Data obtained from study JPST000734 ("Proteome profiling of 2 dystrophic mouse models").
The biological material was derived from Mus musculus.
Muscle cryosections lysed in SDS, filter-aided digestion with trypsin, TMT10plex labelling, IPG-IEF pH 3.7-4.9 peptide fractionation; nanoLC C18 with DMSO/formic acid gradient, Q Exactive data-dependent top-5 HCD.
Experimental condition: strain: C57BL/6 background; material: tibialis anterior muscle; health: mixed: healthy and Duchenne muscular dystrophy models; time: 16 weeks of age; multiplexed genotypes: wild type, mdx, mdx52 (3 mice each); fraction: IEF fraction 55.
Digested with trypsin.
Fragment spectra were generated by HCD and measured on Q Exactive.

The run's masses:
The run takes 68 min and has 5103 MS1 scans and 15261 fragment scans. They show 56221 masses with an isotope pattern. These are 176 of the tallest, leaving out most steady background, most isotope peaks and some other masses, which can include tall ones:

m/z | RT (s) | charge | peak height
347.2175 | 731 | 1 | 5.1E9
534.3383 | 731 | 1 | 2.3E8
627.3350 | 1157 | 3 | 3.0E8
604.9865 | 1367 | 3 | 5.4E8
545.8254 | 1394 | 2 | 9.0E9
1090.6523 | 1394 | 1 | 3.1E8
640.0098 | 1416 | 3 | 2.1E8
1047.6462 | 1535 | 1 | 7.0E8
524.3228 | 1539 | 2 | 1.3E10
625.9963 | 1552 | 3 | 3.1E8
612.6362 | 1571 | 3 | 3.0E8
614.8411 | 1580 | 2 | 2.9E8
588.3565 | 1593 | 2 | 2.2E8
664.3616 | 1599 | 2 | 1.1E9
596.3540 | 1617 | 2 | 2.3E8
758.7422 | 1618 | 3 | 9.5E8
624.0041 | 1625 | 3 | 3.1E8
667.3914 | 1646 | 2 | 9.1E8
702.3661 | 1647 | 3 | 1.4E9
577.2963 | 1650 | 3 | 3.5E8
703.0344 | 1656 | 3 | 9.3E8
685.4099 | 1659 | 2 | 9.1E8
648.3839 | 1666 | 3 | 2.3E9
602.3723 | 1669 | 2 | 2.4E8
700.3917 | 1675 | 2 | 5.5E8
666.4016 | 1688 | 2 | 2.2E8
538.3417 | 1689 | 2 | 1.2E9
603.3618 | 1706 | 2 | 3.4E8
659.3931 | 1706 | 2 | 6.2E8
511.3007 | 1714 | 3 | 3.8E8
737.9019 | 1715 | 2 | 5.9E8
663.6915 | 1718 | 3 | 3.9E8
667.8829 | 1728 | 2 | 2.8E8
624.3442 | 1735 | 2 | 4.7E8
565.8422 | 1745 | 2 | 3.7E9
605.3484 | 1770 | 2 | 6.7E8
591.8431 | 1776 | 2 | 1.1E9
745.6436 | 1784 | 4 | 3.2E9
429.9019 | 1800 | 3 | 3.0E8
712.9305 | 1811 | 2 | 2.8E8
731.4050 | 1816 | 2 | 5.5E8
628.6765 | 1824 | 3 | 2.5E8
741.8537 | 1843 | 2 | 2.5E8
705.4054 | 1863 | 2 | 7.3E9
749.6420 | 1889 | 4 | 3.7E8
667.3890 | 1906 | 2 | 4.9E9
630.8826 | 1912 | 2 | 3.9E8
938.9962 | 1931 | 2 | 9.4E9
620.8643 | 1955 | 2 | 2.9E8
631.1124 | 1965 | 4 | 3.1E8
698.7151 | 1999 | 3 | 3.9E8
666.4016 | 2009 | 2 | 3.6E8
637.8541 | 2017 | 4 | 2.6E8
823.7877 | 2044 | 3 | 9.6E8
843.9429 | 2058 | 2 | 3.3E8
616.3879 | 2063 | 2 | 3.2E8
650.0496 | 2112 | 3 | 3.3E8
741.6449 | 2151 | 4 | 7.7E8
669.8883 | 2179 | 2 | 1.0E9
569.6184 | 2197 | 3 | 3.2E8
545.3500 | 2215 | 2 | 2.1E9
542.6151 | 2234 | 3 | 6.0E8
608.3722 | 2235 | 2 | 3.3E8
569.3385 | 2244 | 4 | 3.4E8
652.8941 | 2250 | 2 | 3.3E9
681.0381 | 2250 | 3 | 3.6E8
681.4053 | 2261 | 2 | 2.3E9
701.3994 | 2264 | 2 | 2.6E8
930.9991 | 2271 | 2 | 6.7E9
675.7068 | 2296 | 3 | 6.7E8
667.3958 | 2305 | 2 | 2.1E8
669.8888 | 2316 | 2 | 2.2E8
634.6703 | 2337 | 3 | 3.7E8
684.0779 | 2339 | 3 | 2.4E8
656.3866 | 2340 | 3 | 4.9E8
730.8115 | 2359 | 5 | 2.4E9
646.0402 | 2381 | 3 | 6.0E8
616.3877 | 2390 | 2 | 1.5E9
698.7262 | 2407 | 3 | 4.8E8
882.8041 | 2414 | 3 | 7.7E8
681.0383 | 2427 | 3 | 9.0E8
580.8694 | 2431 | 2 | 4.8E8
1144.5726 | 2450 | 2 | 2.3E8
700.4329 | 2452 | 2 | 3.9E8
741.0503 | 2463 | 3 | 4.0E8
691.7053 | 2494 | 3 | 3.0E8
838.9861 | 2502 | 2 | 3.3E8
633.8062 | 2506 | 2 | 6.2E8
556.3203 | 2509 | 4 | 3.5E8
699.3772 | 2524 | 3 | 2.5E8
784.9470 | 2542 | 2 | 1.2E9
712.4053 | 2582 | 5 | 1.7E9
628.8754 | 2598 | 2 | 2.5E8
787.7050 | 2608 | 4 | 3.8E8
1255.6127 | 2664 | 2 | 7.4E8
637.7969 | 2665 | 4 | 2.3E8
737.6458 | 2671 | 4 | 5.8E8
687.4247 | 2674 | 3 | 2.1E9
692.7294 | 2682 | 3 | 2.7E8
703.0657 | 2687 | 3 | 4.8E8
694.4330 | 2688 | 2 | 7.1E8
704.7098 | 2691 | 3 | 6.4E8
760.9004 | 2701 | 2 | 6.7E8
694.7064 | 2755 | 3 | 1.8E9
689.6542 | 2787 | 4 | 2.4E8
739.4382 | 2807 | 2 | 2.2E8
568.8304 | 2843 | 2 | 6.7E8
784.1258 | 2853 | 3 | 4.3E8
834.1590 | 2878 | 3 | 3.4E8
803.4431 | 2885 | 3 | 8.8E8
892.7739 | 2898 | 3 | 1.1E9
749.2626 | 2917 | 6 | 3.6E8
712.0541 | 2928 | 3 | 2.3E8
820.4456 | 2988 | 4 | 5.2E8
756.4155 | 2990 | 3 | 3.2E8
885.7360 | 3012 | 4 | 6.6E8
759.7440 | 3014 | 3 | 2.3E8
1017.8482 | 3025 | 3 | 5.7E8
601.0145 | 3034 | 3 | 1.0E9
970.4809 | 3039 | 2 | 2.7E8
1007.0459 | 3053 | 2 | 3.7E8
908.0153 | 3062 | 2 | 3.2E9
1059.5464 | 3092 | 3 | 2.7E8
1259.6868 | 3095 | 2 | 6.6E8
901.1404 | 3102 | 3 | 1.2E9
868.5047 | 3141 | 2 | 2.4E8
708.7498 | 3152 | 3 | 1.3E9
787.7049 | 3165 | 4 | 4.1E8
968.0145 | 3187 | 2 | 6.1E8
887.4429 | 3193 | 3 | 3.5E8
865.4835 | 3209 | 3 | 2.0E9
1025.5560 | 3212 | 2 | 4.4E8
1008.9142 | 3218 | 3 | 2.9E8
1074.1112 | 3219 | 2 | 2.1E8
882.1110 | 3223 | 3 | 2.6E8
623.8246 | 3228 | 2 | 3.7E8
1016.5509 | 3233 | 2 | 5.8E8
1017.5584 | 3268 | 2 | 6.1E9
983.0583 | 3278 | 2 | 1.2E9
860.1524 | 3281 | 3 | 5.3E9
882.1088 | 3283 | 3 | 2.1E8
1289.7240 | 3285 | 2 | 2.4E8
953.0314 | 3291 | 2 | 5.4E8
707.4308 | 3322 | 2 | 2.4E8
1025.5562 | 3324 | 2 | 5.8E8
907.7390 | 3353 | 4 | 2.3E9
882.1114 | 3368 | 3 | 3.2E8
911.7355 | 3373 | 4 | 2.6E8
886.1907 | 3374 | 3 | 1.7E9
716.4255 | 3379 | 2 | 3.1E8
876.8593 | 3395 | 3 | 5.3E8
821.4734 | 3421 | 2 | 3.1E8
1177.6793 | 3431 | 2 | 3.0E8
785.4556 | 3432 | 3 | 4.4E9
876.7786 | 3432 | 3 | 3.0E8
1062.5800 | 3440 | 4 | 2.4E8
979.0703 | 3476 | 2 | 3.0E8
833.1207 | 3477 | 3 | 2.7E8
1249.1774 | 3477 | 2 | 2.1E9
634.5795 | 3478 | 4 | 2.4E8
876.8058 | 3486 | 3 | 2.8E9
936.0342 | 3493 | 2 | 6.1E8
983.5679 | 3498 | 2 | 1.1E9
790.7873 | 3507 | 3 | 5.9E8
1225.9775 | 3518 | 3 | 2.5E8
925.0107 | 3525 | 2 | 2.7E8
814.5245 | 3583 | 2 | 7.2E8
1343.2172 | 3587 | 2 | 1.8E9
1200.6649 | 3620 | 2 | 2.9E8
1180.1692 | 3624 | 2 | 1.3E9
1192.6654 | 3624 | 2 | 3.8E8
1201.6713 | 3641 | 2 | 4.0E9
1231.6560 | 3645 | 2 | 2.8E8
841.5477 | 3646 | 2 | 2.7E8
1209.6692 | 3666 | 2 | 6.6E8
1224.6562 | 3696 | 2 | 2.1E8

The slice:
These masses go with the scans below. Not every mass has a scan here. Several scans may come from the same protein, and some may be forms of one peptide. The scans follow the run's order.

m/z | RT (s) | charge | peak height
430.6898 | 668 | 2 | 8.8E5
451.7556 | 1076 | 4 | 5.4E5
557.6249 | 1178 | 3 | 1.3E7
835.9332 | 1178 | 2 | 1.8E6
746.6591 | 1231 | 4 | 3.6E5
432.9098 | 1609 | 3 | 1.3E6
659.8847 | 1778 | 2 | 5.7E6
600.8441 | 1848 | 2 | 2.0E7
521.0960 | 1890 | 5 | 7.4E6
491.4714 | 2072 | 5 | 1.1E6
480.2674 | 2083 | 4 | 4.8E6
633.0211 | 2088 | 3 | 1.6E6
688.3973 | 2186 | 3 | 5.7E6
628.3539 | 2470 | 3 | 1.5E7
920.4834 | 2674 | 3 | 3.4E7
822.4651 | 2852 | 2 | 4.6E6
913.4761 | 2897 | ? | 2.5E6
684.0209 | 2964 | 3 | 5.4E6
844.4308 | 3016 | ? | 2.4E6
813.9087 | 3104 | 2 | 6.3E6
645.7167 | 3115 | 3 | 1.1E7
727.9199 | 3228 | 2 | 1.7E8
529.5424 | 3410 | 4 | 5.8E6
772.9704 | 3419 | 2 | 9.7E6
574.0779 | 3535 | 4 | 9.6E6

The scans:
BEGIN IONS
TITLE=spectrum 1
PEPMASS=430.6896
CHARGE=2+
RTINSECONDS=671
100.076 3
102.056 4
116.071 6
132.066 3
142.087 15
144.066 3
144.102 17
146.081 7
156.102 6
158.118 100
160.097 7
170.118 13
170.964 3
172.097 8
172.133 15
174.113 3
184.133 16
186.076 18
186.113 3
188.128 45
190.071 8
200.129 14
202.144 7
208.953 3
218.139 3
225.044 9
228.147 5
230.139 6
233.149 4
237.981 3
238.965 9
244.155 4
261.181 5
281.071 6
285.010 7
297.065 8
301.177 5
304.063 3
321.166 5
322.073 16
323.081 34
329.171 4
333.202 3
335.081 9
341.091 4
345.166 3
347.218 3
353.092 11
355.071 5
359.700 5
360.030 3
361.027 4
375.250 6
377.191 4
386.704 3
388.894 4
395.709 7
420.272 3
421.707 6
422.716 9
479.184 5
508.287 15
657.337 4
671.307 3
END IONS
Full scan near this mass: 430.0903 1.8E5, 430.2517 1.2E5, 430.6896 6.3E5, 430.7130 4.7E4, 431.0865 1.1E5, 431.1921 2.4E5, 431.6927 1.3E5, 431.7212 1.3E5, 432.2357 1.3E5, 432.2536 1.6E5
Suggested sequence: no confident match

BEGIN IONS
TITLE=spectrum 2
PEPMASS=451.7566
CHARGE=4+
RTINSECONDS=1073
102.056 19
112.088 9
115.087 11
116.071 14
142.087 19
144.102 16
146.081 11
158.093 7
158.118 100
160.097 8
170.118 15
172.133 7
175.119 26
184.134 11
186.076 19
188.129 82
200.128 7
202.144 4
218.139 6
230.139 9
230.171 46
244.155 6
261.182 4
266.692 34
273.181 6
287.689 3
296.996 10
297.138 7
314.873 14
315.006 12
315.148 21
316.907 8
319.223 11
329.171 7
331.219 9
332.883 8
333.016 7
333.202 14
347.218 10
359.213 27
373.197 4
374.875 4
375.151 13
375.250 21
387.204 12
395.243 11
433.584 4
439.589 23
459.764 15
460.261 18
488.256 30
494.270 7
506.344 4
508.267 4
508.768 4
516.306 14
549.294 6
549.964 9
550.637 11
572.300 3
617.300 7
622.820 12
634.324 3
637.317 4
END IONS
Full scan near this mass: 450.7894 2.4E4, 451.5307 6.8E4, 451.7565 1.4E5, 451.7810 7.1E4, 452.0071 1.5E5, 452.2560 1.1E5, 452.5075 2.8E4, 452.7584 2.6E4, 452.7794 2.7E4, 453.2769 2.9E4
Suggested sequence: [TMT6plex]-EEERLEQEK[TMT6plex]R - 0.99
Ion assignments: {"102.06": "imm(E)", "112.09": "imm(R-NH3)", "158.09": "y1-NH3", "175.12": "y1", "230.17": "whole tag", "266.69": "y2^2+", "359.21": "b1", "387.20": "b4^2+", "395.24": "y4^2+", "439.59": "y8^3+", "459.76": "y5^2+", "460.26": "a2", "488.26": "b2", "508.27": "b6^2+", "508.77": "b6^2+ M+1", "516.31": "y6^2+", "572.30": "b7^2+", "617.30": "b3"}

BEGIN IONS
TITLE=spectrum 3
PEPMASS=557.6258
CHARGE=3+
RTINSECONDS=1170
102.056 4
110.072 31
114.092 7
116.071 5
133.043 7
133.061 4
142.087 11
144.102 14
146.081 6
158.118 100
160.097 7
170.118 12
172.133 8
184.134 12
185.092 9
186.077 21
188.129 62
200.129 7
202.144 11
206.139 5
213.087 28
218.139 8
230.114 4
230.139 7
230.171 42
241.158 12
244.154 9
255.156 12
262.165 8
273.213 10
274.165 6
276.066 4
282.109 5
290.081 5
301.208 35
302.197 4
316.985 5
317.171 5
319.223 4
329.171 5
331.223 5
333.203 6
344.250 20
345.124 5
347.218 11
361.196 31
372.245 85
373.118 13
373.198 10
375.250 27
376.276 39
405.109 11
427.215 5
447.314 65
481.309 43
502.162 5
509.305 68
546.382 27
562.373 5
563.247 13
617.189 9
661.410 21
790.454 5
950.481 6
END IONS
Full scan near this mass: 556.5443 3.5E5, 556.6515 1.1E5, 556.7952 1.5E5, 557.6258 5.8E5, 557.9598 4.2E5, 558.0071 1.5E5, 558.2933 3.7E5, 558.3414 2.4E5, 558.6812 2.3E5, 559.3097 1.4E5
Suggested sequence: [TMT6plex]-AAHPDC[Carbamidomethyl]EDVAK[TMT6plex] - 0.99
Ion assignments: {"102.06": "imm(E)", "110.07": "imm(H)", "133.04": "imm(C(cam))", "185.09": "internal-PD-CO", "213.09": "internal-PD", "230.17": "whole tag", "255.16": "b3^2+", "273.21": "a1", "276.07": "internal-DC[Carbamidomethyl]", "290.08": "internal-C[Carbamidomethyl]E", "301.21": "b1", "344.25": "a2", "361.20": "b5^2+", "372.25": "b2", "373.12": "internal-PDC[Carbamidomethyl]", "376.28": "y1", "405.11": "internal-DC[Carbamidomethyl]E", "447.31": "y2", "481.31": "a3", "502.16": "internal-PDC[Carbamidomethyl]E", "509.31": "b3", "546.38": "y3", "563.25": "b8^2+", "617.19": "internal-PDC[Carbamidomethyl]ED", "661.41": "y4", "790.45": "y5", "950.48": "y6"}

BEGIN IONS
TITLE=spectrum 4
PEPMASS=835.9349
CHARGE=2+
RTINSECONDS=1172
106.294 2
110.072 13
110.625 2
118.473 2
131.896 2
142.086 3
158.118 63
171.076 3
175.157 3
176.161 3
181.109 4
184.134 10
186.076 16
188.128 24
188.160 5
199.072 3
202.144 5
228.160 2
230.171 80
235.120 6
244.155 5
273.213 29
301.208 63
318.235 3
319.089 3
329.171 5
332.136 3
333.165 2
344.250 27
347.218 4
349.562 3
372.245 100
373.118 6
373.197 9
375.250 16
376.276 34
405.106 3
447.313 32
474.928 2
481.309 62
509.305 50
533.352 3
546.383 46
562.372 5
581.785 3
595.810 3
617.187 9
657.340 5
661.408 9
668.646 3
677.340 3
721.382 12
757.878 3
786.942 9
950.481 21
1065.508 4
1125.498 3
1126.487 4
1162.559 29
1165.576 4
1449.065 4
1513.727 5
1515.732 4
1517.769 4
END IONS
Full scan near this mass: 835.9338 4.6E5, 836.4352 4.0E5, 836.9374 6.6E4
Same neutral mass as scan 3, at another charge and at about the same time. Recurring here: scan 3's b1, b2, b3, y1, y2, y3, y4 and y6.
Suggested sequence: [TMT6plex]-AAHPDC[Carbamidomethyl]EDVAK[TMT6plex] - 0.99
Ion assignments: {"110.07": "imm(H)", "230.17": "whole tag", "235.12": "internal-HP", "273.21": "a1", "301.21": "b1", "344.25": "a2", "372.25": "b2", "373.12": "internal-PDC[Carbamidomethyl]", "376.28": "y1", "405.11": "internal-DC[Carbamidomethyl]E", "447.31": "y2", "481.31": "a3", "509.31": "b3", "546.38": "y3", "581.79": "y8^2+", "617.19": "internal-PDC[Carbamidomethyl]ED", "661.41": "y4", "721.38": "b5", "950.48": "y6", "1065.51": "y7", "1162.56": "y8"}

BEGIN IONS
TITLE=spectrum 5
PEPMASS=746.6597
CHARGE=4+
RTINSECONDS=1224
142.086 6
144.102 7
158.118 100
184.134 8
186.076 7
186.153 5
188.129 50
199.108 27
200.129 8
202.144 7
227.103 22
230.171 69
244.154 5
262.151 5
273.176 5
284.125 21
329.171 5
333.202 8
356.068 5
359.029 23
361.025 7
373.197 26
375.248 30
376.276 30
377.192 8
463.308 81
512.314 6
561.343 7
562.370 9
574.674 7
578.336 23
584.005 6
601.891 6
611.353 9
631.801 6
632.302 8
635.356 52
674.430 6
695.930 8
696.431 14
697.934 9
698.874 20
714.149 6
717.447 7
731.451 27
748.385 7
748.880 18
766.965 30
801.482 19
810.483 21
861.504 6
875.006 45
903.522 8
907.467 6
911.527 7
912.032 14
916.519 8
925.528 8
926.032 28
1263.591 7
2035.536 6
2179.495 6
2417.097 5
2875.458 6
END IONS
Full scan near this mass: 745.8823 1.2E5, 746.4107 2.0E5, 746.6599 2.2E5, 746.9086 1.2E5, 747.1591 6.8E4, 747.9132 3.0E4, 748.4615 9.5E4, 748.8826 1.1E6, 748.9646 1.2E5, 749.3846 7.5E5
Suggested sequence: [TMT6plex]-K[TMT6plex]K[TMT6plex]EESTAASETPEGSQGDSK[TMT6plex] isolated at M+1 - 0.99
Ion assignments: {"230.17": "whole tag", "284.13": "internal-PEG", "376.28": "y1", "463.31": "y2", "578.34": "y3", "601.89": "b4^2+", "635.36": "y4", "695.93": "b6^2+", "696.43": "b6^2+ M+1", "731.45": "b7^2+", "766.97": "b8^2+", "801.48": "b9-H2O^2+", "810.48": "b9^2+", "875.01": "b10^2+", "907.47": "y7", "916.52": "b11-H2O^2+", "925.53": "b11^2+", "926.03": "b11^2+ M+1"}

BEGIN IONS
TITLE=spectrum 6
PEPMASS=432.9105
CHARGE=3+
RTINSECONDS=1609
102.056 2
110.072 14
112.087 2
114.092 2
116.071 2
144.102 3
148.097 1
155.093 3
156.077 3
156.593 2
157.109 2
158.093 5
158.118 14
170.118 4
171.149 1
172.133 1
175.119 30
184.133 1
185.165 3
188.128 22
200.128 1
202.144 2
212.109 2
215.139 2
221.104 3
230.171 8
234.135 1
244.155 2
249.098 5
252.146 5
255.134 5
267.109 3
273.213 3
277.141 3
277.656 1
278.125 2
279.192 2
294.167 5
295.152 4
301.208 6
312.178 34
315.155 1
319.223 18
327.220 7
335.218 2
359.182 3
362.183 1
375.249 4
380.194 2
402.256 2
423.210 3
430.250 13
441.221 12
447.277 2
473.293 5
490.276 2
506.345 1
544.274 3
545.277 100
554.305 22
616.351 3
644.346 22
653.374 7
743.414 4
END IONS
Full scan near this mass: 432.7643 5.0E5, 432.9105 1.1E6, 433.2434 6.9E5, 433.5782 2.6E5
Suggested sequence: [TMT6plex]-AEDVVLEHR - 0.99
Ion assignments: {"102.06": "imm(E)", "110.07": "imm(H)", "112.09": "imm(R-NH3)", "156.59": "y2^2+", "157.11": "y1-H2O", "158.09": "y1-NH3", "175.12": "y1", "212.11": "y3-H2O^2+", "230.17": "whole tag", "249.10": "internal-EH-H2O", "267.11": "internal-EH", "273.21": "a1", "277.66": "y4^2+", "294.17": "y2-H2O", "295.15": "y2-NH3", "301.21": "b1", "312.18": "y2", "362.18": "internal-LEH-H2O", "380.19": "internal-LEH", "402.26": "a2", "423.21": "y3-H2O", "430.25": "b2", "441.22": "y3", "545.28": "b3", "554.31": "y4", "616.35": "a4", "644.35": "b4", "653.37": "y5", "743.41": "b5"}

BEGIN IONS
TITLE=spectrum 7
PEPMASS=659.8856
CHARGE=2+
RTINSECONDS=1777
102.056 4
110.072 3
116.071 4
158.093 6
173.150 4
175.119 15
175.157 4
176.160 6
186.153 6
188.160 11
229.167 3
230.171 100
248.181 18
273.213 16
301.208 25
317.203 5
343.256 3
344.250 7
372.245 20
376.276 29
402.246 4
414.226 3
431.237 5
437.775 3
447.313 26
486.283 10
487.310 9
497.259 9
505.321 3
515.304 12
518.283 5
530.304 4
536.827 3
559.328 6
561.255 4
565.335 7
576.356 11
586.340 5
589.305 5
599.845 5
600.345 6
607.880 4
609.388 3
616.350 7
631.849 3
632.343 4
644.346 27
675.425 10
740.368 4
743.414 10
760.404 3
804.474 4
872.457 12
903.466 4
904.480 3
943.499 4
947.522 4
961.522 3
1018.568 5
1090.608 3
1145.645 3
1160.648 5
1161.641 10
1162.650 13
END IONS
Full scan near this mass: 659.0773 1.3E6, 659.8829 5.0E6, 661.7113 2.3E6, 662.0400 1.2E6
Suggested sequence: [TMT6plex]-AAE[Methyl]EVEAK[TMT6plex] - 0.90
Ion assignments: {"102.06": "imm(E)", "230.17": "whole tag", "273.21": "a1", "301.21": "b1", "344.25": "a2", "372.25": "b2", "376.28": "y1", "447.31": "y2", "487.31": "a3", "515.30": "b3", "559.33": "y3-NH3", "576.36": "y3", "616.35": "a4", "644.35": "b4", "675.43": "y4", "743.41": "b5", "804.47": "y5", "872.46": "b6", "943.50": "b7", "947.52": "y6", "1018.57": "y7"}

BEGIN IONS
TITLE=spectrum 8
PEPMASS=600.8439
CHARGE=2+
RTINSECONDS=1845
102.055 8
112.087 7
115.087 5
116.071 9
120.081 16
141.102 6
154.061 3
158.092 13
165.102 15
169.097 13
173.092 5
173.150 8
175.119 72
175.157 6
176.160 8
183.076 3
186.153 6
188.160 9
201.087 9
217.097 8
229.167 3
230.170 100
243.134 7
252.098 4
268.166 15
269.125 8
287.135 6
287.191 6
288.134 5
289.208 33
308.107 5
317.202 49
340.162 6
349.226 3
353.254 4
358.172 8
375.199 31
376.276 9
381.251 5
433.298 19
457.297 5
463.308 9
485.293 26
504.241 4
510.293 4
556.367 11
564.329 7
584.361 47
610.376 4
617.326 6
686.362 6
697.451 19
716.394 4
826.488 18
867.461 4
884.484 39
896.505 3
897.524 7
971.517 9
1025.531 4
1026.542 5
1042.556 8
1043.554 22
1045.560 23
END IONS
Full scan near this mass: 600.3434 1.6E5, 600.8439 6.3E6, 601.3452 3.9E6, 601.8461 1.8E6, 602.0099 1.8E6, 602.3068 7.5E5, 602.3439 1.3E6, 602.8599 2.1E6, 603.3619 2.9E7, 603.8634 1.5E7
Suggested sequence: [TMT6plex]-SPAVLEAER - 0.99
Ion assignments: {"102.06": "imm(E)", "112.09": "imm(R-NH3)", "141.10": "internal-PA-CO", "158.09": "y1-NH3", "169.10": "internal-PA", "173.09": "internal-EA-CO", "175.12": "y1", "183.08": "internal-EA-H2O", "201.09": "internal-EA", "230.17": "whole tag", "243.13": "internal-LE", "268.17": "internal-PAV", "287.14": "y2-NH3", "289.21": "a1", "317.20": "b1", "358.17": "y3-NH3", "375.20": "y3", "381.25": "internal-PAVL", "457.30": "a3", "485.29": "b3", "504.24": "y4", "510.29": "internal-PAVLE", "556.37": "a4", "584.36": "b4", "617.33": "y5", "697.45": "b5", "716.39": "y6", "826.49": "b6", "867.46": "y8-NH3", "884.48": "y8", "897.52": "b7"}

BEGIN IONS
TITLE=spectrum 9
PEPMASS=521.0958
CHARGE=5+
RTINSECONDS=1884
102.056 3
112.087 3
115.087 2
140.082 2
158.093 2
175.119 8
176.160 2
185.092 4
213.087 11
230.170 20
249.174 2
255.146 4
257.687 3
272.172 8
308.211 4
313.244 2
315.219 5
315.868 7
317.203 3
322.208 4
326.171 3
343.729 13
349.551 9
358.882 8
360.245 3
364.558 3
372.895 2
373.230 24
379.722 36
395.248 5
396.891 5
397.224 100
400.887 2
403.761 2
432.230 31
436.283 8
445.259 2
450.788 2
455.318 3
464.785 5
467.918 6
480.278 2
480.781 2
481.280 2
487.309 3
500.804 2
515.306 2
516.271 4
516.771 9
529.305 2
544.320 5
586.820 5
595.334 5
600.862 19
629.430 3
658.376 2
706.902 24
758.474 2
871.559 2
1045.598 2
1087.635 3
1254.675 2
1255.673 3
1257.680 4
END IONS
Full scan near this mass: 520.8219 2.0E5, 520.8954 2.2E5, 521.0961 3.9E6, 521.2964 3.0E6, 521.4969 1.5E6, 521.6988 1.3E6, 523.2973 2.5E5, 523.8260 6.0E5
Suggested sequence: [TMT6plex]-SDK[TMT6plex]REDPDLSELEK[TMT6plex]PR - 0.99
Ion assignments: {"102.06": "imm(E)", "112.09": "imm(R-NH3)", "158.09": "y1-NH3", "175.12": "y1", "185.09": "internal-DP-CO", "213.09": "internal-DP", "230.17": "whole tag", "255.15": "y2-NH3", "272.17": "y2", "315.22": "y3^2+", "315.87": "b4^3+", "317.20": "b1", "326.17": "internal-PDL", "358.88": "b5^3+", "395.25": "b3^2+", "397.22": "b6^3+", "432.23": "b2", "436.28": "y5^2+", "455.32": "internal-K[TMT6plex]P", "464.79": "b4-NH3^2+", "467.92": "b8^3+", "487.31": "internal-EK[TMT6plex]", "500.80": "y6^2+", "529.31": "b5-NH3^2+", "544.32": "y7^2+", "586.82": "b6-NH3^2+", "595.33": "b6^2+", "600.86": "y8^2+", "629.43": "y3", "658.38": "y9^2+", "706.90": "y10^2+", "758.47": "y4", "871.56": "y5", "1087.64": "y7"}

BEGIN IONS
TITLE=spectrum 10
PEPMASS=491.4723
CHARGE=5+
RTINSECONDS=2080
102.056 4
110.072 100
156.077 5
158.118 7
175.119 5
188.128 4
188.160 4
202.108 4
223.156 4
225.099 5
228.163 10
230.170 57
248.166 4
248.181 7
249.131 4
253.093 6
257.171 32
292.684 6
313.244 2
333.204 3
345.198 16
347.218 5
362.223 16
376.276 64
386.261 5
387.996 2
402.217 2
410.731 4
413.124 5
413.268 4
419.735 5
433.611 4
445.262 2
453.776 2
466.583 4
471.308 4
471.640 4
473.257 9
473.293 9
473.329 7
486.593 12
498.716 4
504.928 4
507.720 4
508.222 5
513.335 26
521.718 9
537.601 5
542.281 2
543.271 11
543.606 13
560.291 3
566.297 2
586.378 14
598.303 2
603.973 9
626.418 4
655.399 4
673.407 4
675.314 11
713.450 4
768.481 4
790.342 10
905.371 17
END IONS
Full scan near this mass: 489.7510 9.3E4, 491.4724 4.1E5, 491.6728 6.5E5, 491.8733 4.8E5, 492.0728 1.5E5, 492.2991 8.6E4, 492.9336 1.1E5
Suggested sequence: [TMT6plex]-DQSDDDHLK[TMT6plex]DLSLHK[TMT6plex] - 0.99
Ion assignments: {"110.07": "imm(H)", "225.10": "internal-DH-CO", "230.17": "whole tag", "253.09": "internal-DH", "257.17": "y2^2+", "345.20": "b1", "376.28": "y1", "433.61": "y7^3+", "445.26": "a2", "471.31": "y8^3+", "471.64": "y8^3+ M+1", "473.26": "b2", "473.29": "internal-K[TMT6plex]D", "504.93": "b9^3+", "513.34": "y2", "521.72": "b7^2+", "542.28": "b3-H2O", "543.27": "b10^3+", "543.61": "b10^3+ M+1", "560.29": "b3", "586.38": "internal-LK[TMT6plex]D", "626.42": "y3", "673.41": "internal-K[TMT6plex]DLS", "675.31": "b4", "713.45": "y4", "790.34": "b5", "905.37": "b6"}

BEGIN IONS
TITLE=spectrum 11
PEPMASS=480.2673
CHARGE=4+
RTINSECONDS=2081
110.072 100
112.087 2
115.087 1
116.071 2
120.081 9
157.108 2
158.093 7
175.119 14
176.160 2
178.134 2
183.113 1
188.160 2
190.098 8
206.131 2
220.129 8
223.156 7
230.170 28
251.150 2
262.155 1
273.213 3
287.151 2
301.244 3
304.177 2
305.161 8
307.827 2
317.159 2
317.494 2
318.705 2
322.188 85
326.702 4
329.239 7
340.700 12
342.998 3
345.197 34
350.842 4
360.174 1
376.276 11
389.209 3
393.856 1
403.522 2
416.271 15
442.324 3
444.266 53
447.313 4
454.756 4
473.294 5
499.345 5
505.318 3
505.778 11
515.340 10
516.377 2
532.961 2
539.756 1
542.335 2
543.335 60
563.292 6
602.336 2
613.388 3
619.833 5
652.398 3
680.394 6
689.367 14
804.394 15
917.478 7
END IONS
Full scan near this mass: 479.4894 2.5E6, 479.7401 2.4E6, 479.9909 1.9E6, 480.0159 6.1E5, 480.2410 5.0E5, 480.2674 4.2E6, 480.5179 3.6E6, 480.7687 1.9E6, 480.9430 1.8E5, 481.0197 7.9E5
Suggested sequence: [TMT6plex]-DVVHIDSEK[TMT6plex]DFR - 0.99
Ion assignments: {"110.07": "imm(H)", "112.09": "imm(R-NH3)", "120.08": "imm(F)", "157.11": "y1-H2O", "158.09": "y1-NH3", "175.12": "y1", "223.16": "internal-HI-CO", "230.17": "whole tag", "251.15": "internal-HI", "304.18": "y2-H2O", "305.16": "y2-NH3", "322.19": "y2", "340.70": "b4^2+", "345.20": "b1", "416.27": "a2", "444.27": "b2", "454.76": "b6^2+", "473.29": "internal-K[TMT6plex]D", "505.78": "y6^2+", "515.34": "a3", "532.96": "b10^3+", "543.34": "b3", "563.29": "y7^2+", "602.34": "internal-EK[TMT6plex]D", "619.83": "y8^2+", "652.40": "a4", "680.39": "b4", "689.37": "internal-DSEK[TMT6plex]"}

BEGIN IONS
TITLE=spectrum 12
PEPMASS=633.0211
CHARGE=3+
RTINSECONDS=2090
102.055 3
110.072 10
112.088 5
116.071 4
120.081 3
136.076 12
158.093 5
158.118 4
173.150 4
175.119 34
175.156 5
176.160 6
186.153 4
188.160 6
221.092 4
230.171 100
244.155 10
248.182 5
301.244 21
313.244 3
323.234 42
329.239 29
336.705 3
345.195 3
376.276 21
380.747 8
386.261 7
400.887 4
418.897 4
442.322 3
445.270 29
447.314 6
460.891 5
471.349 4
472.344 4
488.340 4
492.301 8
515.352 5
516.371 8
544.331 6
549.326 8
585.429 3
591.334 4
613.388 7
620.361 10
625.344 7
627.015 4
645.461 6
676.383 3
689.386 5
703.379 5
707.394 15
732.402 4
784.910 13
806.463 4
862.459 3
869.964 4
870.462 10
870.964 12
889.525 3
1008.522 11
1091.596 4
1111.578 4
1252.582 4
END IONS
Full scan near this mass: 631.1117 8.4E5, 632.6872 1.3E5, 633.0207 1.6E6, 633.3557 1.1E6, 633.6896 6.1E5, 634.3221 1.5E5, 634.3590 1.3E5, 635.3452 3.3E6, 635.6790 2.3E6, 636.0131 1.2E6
Suggested sequence: [TMT6plex]-VYGASVSDEDLK[TMT6plex]R - 0.99
Ion assignments: {"102.06": "imm(E)", "112.09": "imm(R-NH3)", "136.08": "imm(Y)", "158.09": "y1-NH3", "175.12": "y1", "221.09": "internal-YG", "230.17": "whole tag", "301.24": "a1", "323.23": "y3^2+", "329.24": "b1", "380.75": "y4^2+", "445.27": "y5^2+", "471.35": "internal-LK[TMT6plex]", "492.30": "b2", "515.35": "y2-NH3", "549.33": "b3", "620.36": "b4", "627.02": "p-H2O^3+", "645.46": "y3", "689.39": "b5-H2O", "703.38": "y11^2+", "707.39": "b5", "784.91": "y12^2+", "806.46": "b6", "889.53": "y5", "1008.52": "b8", "1091.60": "y7", "1252.58": "b10"}

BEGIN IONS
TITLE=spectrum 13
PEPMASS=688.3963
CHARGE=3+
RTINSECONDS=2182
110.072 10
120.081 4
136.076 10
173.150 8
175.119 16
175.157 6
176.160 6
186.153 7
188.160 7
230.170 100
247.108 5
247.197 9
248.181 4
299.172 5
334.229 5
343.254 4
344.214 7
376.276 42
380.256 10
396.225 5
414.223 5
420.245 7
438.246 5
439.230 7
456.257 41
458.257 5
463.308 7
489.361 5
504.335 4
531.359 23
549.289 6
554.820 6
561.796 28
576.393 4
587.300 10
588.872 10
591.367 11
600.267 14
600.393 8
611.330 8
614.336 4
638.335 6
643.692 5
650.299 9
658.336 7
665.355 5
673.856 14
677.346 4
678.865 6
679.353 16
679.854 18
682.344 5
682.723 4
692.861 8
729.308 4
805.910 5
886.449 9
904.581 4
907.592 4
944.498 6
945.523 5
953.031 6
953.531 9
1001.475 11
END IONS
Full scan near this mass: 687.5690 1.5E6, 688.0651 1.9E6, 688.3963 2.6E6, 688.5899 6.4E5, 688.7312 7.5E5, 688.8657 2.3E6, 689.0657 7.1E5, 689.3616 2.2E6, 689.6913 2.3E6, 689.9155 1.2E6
Suggested sequence: [TMT6plex]-NNEALDDLK[TMT6plex]SQK[TMT6plex] isolated at M+1 - 0.99
Ion assignments: {"230.17": "whole tag", "344.21": "b1", "376.28": "y1", "458.26": "b2", "504.34": "y2", "531.36": "y5^2+", "587.30": "b3", "588.87": "y6^2+", "591.37": "y3", "658.34": "b4", "886.45": "b6", "1001.48": "b7"}

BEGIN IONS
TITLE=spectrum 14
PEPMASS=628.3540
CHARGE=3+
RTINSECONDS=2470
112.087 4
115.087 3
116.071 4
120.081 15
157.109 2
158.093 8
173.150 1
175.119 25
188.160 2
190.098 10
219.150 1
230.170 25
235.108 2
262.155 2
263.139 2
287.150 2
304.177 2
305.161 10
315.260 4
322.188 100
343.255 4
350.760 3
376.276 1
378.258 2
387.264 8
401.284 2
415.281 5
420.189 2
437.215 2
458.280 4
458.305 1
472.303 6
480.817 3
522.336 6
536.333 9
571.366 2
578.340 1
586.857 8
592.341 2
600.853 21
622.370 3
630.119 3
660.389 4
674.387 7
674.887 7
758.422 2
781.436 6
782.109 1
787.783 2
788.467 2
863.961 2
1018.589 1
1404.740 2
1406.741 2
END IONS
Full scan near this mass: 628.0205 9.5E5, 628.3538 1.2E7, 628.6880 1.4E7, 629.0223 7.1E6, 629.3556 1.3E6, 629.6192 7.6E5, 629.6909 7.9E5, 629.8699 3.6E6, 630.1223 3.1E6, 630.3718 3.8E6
Suggested sequence: [TMT6plex]-LK[TMT6plex]ENQEFVN[Deamidated]FR - 0.99
Ion assignments: {"112.09": "imm(R-NH3)", "120.08": "imm(F)", "157.11": "y1-H2O", "158.09": "y1-NH3", "175.12": "y1", "230.17": "whole tag", "304.18": "y2-H2O", "305.16": "y2-NH3", "315.26": "a1", "322.19": "y2", "343.26": "b1", "350.76": "b2^2+", "415.28": "b3^2+", "420.19": "y3-NH3", "437.22": "y3", "472.30": "b4^2+", "536.33": "b5^2+", "592.34": "b6-NH3^2+", "600.85": "b6^2+", "674.39": "b7^2+", "674.89": "b7^2+ M+1", "781.44": "b9^2+"}

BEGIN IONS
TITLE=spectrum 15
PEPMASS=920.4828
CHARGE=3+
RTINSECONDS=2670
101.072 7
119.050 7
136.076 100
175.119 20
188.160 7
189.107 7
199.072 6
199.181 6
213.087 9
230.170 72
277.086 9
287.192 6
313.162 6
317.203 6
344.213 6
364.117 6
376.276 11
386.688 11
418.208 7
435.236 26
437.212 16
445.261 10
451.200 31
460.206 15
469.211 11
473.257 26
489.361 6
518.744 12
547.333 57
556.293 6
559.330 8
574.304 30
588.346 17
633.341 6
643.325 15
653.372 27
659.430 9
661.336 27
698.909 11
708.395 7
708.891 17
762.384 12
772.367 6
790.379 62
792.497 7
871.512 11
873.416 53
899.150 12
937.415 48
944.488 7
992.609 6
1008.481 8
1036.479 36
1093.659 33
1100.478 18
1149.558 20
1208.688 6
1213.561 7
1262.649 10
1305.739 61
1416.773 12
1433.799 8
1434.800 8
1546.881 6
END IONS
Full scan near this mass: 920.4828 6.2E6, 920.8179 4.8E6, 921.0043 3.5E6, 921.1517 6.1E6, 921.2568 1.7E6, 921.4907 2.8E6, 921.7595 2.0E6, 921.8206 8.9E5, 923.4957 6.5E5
Suggested sequence: [TMT6plex]-GGETSEM[Oxidation]YLIQPDTSIK[TMT6plex]PYR - 0.99
Ion assignments: {"101.07": "imm(Q)", "136.08": "imm(Y)", "175.12": "y1", "213.09": "internal-PD", "230.17": "whole tag", "277.09": "internal-EM[Oxidation]", "287.19": "b1", "344.21": "b2", "364.12": "internal-SEM[Oxidation]", "418.21": "y3-NH3", "435.24": "y3", "445.26": "a3", "473.26": "b3", "547.33": "y7^2+", "556.29": "b4-H2O", "574.30": "b4", "633.34": "a5", "643.33": "b5-H2O", "653.37": "y9^2+", "659.43": "internal-TSIK[TMT6plex]", "661.34": "b5", "708.40": "y10-H2O^2+", "708.89": "y10-NH3^2+", "762.38": "a6", "772.37": "b6-H2O", "790.38": "b6", "792.50": "y4", "871.51": "internal-PDTSIK[TMT6plex]", "873.42": "b7-CH4SO", "899.15": "p-CH4SO^3+", "937.42": "b7", "992.61": "y6", "1036.48": "b8-CH4SO", "1093.66": "y7", "1100.48": "b8", "1149.56": "b9-CH4SO", "1208.69": "y8", "1213.56": "b9", "1262.65": "b10-CH4SO", "1305.74": "y9", "1416.77": "y10-NH3", "1433.80": "y10", "1434.80": "y10 M+1", "1546.88": "y11"}

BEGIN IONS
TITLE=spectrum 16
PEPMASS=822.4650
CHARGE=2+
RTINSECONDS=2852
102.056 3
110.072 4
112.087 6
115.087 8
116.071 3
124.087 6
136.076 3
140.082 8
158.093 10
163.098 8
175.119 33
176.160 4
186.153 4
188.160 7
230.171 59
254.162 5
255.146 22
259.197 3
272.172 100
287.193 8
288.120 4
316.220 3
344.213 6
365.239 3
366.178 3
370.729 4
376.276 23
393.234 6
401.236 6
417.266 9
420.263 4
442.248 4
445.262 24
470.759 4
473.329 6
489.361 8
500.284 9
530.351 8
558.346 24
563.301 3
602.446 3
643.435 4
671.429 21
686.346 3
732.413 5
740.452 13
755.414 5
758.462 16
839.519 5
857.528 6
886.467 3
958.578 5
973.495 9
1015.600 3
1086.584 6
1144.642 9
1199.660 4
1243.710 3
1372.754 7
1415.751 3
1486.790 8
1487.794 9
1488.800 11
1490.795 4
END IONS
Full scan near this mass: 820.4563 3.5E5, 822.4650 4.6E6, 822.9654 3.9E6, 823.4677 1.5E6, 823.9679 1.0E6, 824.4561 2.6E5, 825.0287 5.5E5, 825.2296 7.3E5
Suggested sequence: [TMT6plex]-GGTLLSVTGEVEPR - 0.99
Ion assignments: {"102.06": "imm(E)", "112.09": "imm(R-NH3)", "158.09": "y1-NH3", "175.12": "y1", "230.17": "whole tag", "254.16": "y2-H2O", "255.15": "y2-NH3", "259.20": "a1", "272.17": "y2", "287.19": "b1", "288.12": "internal-TGE", "316.22": "a2", "344.21": "b2", "417.27": "a3", "445.26": "b3", "500.28": "y4", "530.35": "a4", "558.35": "b4", "643.44": "a5", "671.43": "b5", "686.35": "y6", "740.45": "b6-H2O", "758.46": "b6", "839.52": "b7-H2O", "857.53": "b7", "886.47": "y8", "958.58": "b8", "973.50": "y9", "1015.60": "b9", "1086.58": "y10", "1144.64": "b10", "1199.66": "y11", "1243.71": "b11", "1372.75": "b12"}

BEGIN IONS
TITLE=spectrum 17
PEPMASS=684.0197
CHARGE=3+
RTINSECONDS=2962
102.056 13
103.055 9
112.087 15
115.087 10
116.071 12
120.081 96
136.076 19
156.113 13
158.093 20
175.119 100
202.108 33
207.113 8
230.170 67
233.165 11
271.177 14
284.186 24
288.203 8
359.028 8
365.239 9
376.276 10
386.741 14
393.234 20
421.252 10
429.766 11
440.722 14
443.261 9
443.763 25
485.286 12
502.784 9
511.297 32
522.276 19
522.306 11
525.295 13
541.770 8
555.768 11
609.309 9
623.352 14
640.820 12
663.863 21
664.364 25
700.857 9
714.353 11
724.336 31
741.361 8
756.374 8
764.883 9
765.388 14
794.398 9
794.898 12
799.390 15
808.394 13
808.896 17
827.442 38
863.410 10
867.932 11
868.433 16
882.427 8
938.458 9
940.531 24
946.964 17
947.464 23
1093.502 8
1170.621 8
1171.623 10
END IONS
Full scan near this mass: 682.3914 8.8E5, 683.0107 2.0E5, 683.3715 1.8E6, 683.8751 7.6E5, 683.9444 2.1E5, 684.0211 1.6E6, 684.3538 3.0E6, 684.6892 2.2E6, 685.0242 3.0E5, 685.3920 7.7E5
Suggested sequence: [TMT6plex]-YESDRTELGFTSFIR - 0.99
Ion assignments: {"102.06": "imm(E)", "112.09": "imm(R-NH3)", "120.08": "imm(F)", "136.08": "imm(Y)", "158.09": "y1-NH3", "175.12": "y1", "230.17": "whole tag", "271.18": "y2-NH3", "288.20": "y2", "365.24": "a1", "393.23": "b1", "440.72": "b5^2+", "522.28": "b2", "522.31": "y4", "555.77": "b7^2+", "609.31": "b3", "623.35": "y5", "640.82": "b9^2+", "663.86": "y11^2+", "664.36": "y11^2+ M+1", "714.35": "b10^2+", "724.34": "b4", "764.88": "b11^2+", "765.39": "b11^2+ M+1", "799.39": "b12-H2O^2+", "808.39": "b12^2+", "808.90": "b12^2+ M+1", "827.44": "y7", "863.41": "b5-NH3", "940.53": "y8", "1093.50": "b7-NH3", "1170.62": "y10", "1171.62": "y10 M+1"}

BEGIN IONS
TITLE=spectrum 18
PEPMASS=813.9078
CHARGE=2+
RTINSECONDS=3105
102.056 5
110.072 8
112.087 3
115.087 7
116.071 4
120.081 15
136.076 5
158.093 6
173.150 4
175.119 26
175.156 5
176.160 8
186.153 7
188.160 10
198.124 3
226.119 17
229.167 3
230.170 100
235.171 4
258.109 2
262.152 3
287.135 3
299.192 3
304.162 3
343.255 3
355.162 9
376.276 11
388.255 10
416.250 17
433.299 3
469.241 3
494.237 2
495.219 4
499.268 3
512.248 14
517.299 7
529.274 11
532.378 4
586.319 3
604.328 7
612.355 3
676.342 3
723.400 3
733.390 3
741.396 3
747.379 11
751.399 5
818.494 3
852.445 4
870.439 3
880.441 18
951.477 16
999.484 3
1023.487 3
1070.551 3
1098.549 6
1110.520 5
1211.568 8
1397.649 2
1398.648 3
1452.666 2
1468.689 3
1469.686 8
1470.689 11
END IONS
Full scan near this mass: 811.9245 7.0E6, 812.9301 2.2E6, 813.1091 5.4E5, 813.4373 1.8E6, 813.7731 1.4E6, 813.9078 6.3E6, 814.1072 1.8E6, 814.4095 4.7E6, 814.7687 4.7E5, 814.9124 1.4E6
Suggested sequence: [TMT6plex]-WTSFEAFPQER - 0.99
Ion assignments: {"102.06": "imm(E)", "112.09": "imm(R-NH3)", "120.08": "imm(F)", "158.09": "y1-NH3", "175.12": "y1", "230.17": "whole tag", "287.14": "y2-NH3", "304.16": "y2", "355.16": "internal-PQE", "388.26": "a1", "416.25": "b1", "512.25": "y8^2+", "517.30": "b2", "529.27": "y4", "586.32": "b3-H2O", "604.33": "b3", "676.34": "y5", "723.40": "a4", "733.39": "b4-H2O", "747.38": "y6", "751.40": "b4", "852.45": "a5", "880.44": "b5", "951.48": "b6", "1023.49": "y8", "1070.55": "a7", "1098.55": "b7", "1110.52": "y9", "1211.57": "y10"}

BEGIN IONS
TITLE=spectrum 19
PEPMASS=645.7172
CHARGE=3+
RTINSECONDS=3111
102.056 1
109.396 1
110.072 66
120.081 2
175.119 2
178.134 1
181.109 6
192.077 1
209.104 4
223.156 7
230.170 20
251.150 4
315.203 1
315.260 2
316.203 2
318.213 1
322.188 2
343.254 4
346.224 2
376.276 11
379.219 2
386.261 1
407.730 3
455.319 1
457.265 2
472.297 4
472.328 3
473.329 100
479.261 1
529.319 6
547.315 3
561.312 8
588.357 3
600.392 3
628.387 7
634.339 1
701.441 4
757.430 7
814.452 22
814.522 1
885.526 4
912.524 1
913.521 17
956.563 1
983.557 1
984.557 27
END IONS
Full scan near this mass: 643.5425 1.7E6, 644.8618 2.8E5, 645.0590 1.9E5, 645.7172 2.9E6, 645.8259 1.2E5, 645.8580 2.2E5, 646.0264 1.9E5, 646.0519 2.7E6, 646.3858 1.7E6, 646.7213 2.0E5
Suggested sequence: [TMT6plex]-LEGVEGVAHIIDPK[TMT6plex] - 0.99
Ion assignments: {"102.06": "imm(E)", "110.07": "imm(H)", "181.11": "internal-AH-CO", "209.10": "internal-AH", "223.16": "internal-HI-CO", "230.17": "whole tag", "251.15": "internal-HI", "315.26": "a1", "322.19": "internal-AHI", "343.25": "b1", "376.28": "y1", "455.32": "y2-H2O", "472.30": "b2", "473.33": "y2", "479.26": "internal-HIID", "529.32": "b3", "561.31": "b9^2+", "588.36": "y3", "600.39": "a4", "628.39": "b4", "701.44": "y4", "757.43": "b5", "814.45": "b6", "814.52": "y5", "885.53": "a7", "913.52": "b7", "956.56": "a8", "984.56": "b8"}

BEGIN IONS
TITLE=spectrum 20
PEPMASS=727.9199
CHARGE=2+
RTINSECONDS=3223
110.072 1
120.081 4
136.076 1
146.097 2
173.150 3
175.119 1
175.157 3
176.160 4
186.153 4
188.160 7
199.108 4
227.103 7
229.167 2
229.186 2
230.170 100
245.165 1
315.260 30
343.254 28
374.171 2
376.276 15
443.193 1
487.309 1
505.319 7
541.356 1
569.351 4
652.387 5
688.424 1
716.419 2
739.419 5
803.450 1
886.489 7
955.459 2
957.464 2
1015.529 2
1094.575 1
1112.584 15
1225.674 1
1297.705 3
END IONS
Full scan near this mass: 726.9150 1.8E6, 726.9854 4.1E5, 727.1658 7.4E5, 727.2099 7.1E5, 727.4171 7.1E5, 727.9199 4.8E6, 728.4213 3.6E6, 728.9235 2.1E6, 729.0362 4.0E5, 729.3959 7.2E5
Suggested sequence: [TMT6plex]-LPEFSFEK[TMT6plex] - 0.99
Ion assignments: {"120.08": "imm(F)", "199.11": "internal-PE-CO", "227.10": "internal-PE", "230.17": "whole tag", "315.26": "a1", "343.25": "b1", "374.17": "internal-PEF", "376.28": "y1", "487.31": "y2-H2O", "505.32": "y2", "541.36": "a3", "569.35": "b3", "652.39": "y3", "688.42": "a4", "716.42": "b4", "739.42": "y4", "803.45": "b5", "886.49": "y5", "1015.53": "y6", "1094.58": "y7-H2O", "1112.58": "y7"}

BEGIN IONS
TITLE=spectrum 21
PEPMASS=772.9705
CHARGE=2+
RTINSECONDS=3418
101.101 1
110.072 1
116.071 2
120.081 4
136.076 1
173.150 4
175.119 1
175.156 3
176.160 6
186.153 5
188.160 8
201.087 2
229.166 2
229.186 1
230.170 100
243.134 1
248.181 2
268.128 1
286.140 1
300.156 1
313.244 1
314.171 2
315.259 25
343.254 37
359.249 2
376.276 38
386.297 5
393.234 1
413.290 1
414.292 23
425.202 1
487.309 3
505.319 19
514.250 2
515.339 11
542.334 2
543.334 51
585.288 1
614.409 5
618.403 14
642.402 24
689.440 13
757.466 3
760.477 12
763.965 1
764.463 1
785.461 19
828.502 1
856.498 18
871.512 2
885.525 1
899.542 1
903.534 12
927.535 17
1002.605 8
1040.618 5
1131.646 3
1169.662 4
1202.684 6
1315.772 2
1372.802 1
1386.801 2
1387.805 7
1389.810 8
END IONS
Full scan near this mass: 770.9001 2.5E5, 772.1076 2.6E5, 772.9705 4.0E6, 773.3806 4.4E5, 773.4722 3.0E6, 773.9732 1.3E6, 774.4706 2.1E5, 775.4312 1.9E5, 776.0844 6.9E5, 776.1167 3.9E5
Suggested sequence: [TMT6plex]-LARHGYLEK[TMT6plex] - 0.50; or [TMT6plex]-LARHGLYEK[TMT6plex] - 0.25; or other - 0.25
Ion assignments (best match): {"110.07": "imm(H)", "136.08": "imm(Y)", "230.17": "whole tag", "315.26": "a1", "343.25": "b1", "359.25": "y1-NH3", "376.28": "y1", "386.30": "a2", "414.29": "b2", "487.31": "y2-H2O", "505.32": "y2", "514.25": "internal-RHGY", "618.40": "y3", "689.44": "b4-H2O", "763.97": "p-H2O^2+", "764.46": "p-H2O^2+ M+1", "899.54": "a6", "927.54": "b6", "1040.62": "b7", "1131.65": "y7", "1169.66": "b8", "1202.68": "y8"}

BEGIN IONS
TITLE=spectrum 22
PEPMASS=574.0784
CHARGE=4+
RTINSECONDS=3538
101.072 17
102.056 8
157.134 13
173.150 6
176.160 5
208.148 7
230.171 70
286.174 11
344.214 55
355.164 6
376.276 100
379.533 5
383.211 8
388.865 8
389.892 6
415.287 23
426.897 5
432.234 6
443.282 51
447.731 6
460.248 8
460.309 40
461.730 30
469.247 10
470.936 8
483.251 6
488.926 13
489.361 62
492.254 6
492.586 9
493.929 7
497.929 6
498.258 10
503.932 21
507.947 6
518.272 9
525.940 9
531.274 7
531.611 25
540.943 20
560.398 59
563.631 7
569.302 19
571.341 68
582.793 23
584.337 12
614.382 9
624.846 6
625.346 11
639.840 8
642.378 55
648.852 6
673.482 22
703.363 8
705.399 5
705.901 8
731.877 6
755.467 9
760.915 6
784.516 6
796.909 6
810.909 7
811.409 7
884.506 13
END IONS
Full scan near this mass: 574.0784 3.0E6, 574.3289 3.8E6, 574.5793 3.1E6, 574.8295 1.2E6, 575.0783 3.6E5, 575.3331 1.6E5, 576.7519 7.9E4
Suggested sequence: [TMT6plex]-NVQALEIELQSQLALK[TMT6plex] + a potassium ion in place of a proton (+37.956 Da) (site open) - 0.90
Ion assignments: {"101.07": "imm(Q)", "102.06": "imm(E)", "230.17": "whole tag", "344.21": "b1", "376.28": "y1", "415.29": "a2", "443.28": "b2", "489.36": "y2", "560.40": "y3", "571.34": "b3", "614.38": "a4", "625.35": "b4-NH3", "642.38": "b4", "673.48": "y4", "705.40": "y10^2+", "705.90": "y10^2+ M+1", "755.47": "b5", "760.92": "y11-H2O^2+", "784.52": "y5-NH3", "884.51": "b6"}

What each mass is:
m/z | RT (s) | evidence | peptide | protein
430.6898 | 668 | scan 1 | not assigned | -
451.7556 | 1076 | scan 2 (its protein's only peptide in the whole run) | [TMT6plex]-EEERLEQEK[TMT6plex]R | Eif5b (rests on one peptide)
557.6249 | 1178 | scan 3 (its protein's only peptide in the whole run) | [TMT6plex]-AAHPDC[Carbamidomethyl]EDVAK[TMT6plex] | Armc6 (rests on one peptide)
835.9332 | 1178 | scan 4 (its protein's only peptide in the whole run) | [TMT6plex]-AAHPDC[Carbamidomethyl]EDVAK[TMT6plex] | Armc6 (rests on one peptide)
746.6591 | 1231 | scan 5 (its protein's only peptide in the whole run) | [TMT6plex]-K[TMT6plex]K[TMT6plex]EESTAASETPEGSQGDSK[TMT6plex] isolated at M+1 | Crebbp (rests on one peptide)
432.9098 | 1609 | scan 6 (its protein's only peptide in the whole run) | [TMT6plex]-AEDVVLEHR | Chid1 (rests on one peptide)
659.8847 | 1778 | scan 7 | [TMT6plex]-AAE[Methyl]EVEAK[TMT6plex] | Chchd3
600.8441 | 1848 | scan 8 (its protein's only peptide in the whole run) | [TMT6plex]-SPAVLEAER | Ahsa2 (rests on one peptide)
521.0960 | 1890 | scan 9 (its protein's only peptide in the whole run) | [TMT6plex]-SDK[TMT6plex]REDPDLSELEK[TMT6plex]PR | Pds5b (rests on one peptide)
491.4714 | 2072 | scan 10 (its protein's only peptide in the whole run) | [TMT6plex]-DQSDDDHLK[TMT6plex]DLSLHK[TMT6plex] | Abca1 (rests on one peptide)
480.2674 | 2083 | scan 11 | [TMT6plex]-DVVHIDSEK[TMT6plex]DFR | Pdia5
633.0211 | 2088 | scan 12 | [TMT6plex]-VYGASVSDEDLK[TMT6plex]R | Chchd3
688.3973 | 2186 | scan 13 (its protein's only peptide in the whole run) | [TMT6plex]-NNEALDDLK[TMT6plex]SQK[TMT6plex] isolated at M+1 | Lnpk (rests on one peptide)
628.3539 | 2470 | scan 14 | [TMT6plex]-LK[TMT6plex]ENQEFVN[Deamidated]FR | Nipsnap2
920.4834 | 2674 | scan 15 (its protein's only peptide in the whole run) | [TMT6plex]-GGETSEM[Oxidation]YLIQPDTSIK[TMT6plex]PYR | Fgb (rests on one peptide)
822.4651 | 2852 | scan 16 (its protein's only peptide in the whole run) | [TMT6plex]-GGTLLSVTGEVEPR | Cstf2t (rests on one peptide)
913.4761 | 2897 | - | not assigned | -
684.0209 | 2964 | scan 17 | [TMT6plex]-YESDRTELGFTSFIR | Pdia5
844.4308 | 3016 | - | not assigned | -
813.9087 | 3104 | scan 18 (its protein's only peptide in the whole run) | [TMT6plex]-WTSFEAFPQER | Klhl40 (rests on one peptide)
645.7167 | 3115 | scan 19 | [TMT6plex]-LEGVEGVAHIIDPK[TMT6plex] | Dync1h1
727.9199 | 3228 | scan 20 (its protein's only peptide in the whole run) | [TMT6plex]-LPEFSFEK[TMT6plex] | Lnpk (rests on one peptide)
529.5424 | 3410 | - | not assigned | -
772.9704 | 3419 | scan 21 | [TMT6plex]-LARHGYLEK[TMT6plex] (uncertain) | -
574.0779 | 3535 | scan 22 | [TMT6plex]-NVQALEIELQSQLALK[TMT6plex] plus a potassium ion in place of a proton (+37.956 Da), site not determined | KRT10 of Homo sapiens (or a close relative), a contaminant

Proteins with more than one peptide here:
- Scans 7 and 12: 2 peptides of MICOS complex subunit Mic19 (Chchd3, Q9CRB9). These scans cover residues 52-64 and 166-173 of its 227 residues.
- Scans 11 and 17: 2 peptides of Protein disulfide-isomerase A5 (Pdia5, Q921X9). These scans cover residues 150-161 and 486-500 of its 517 residues.
- Scans 13 and 20: 2 peptides of Endoplasmic reticulum junction formation protein lunapark (Lnpk, Q7TQ95). These scans cover residues 105-116 and 312-319 of its 425 residues.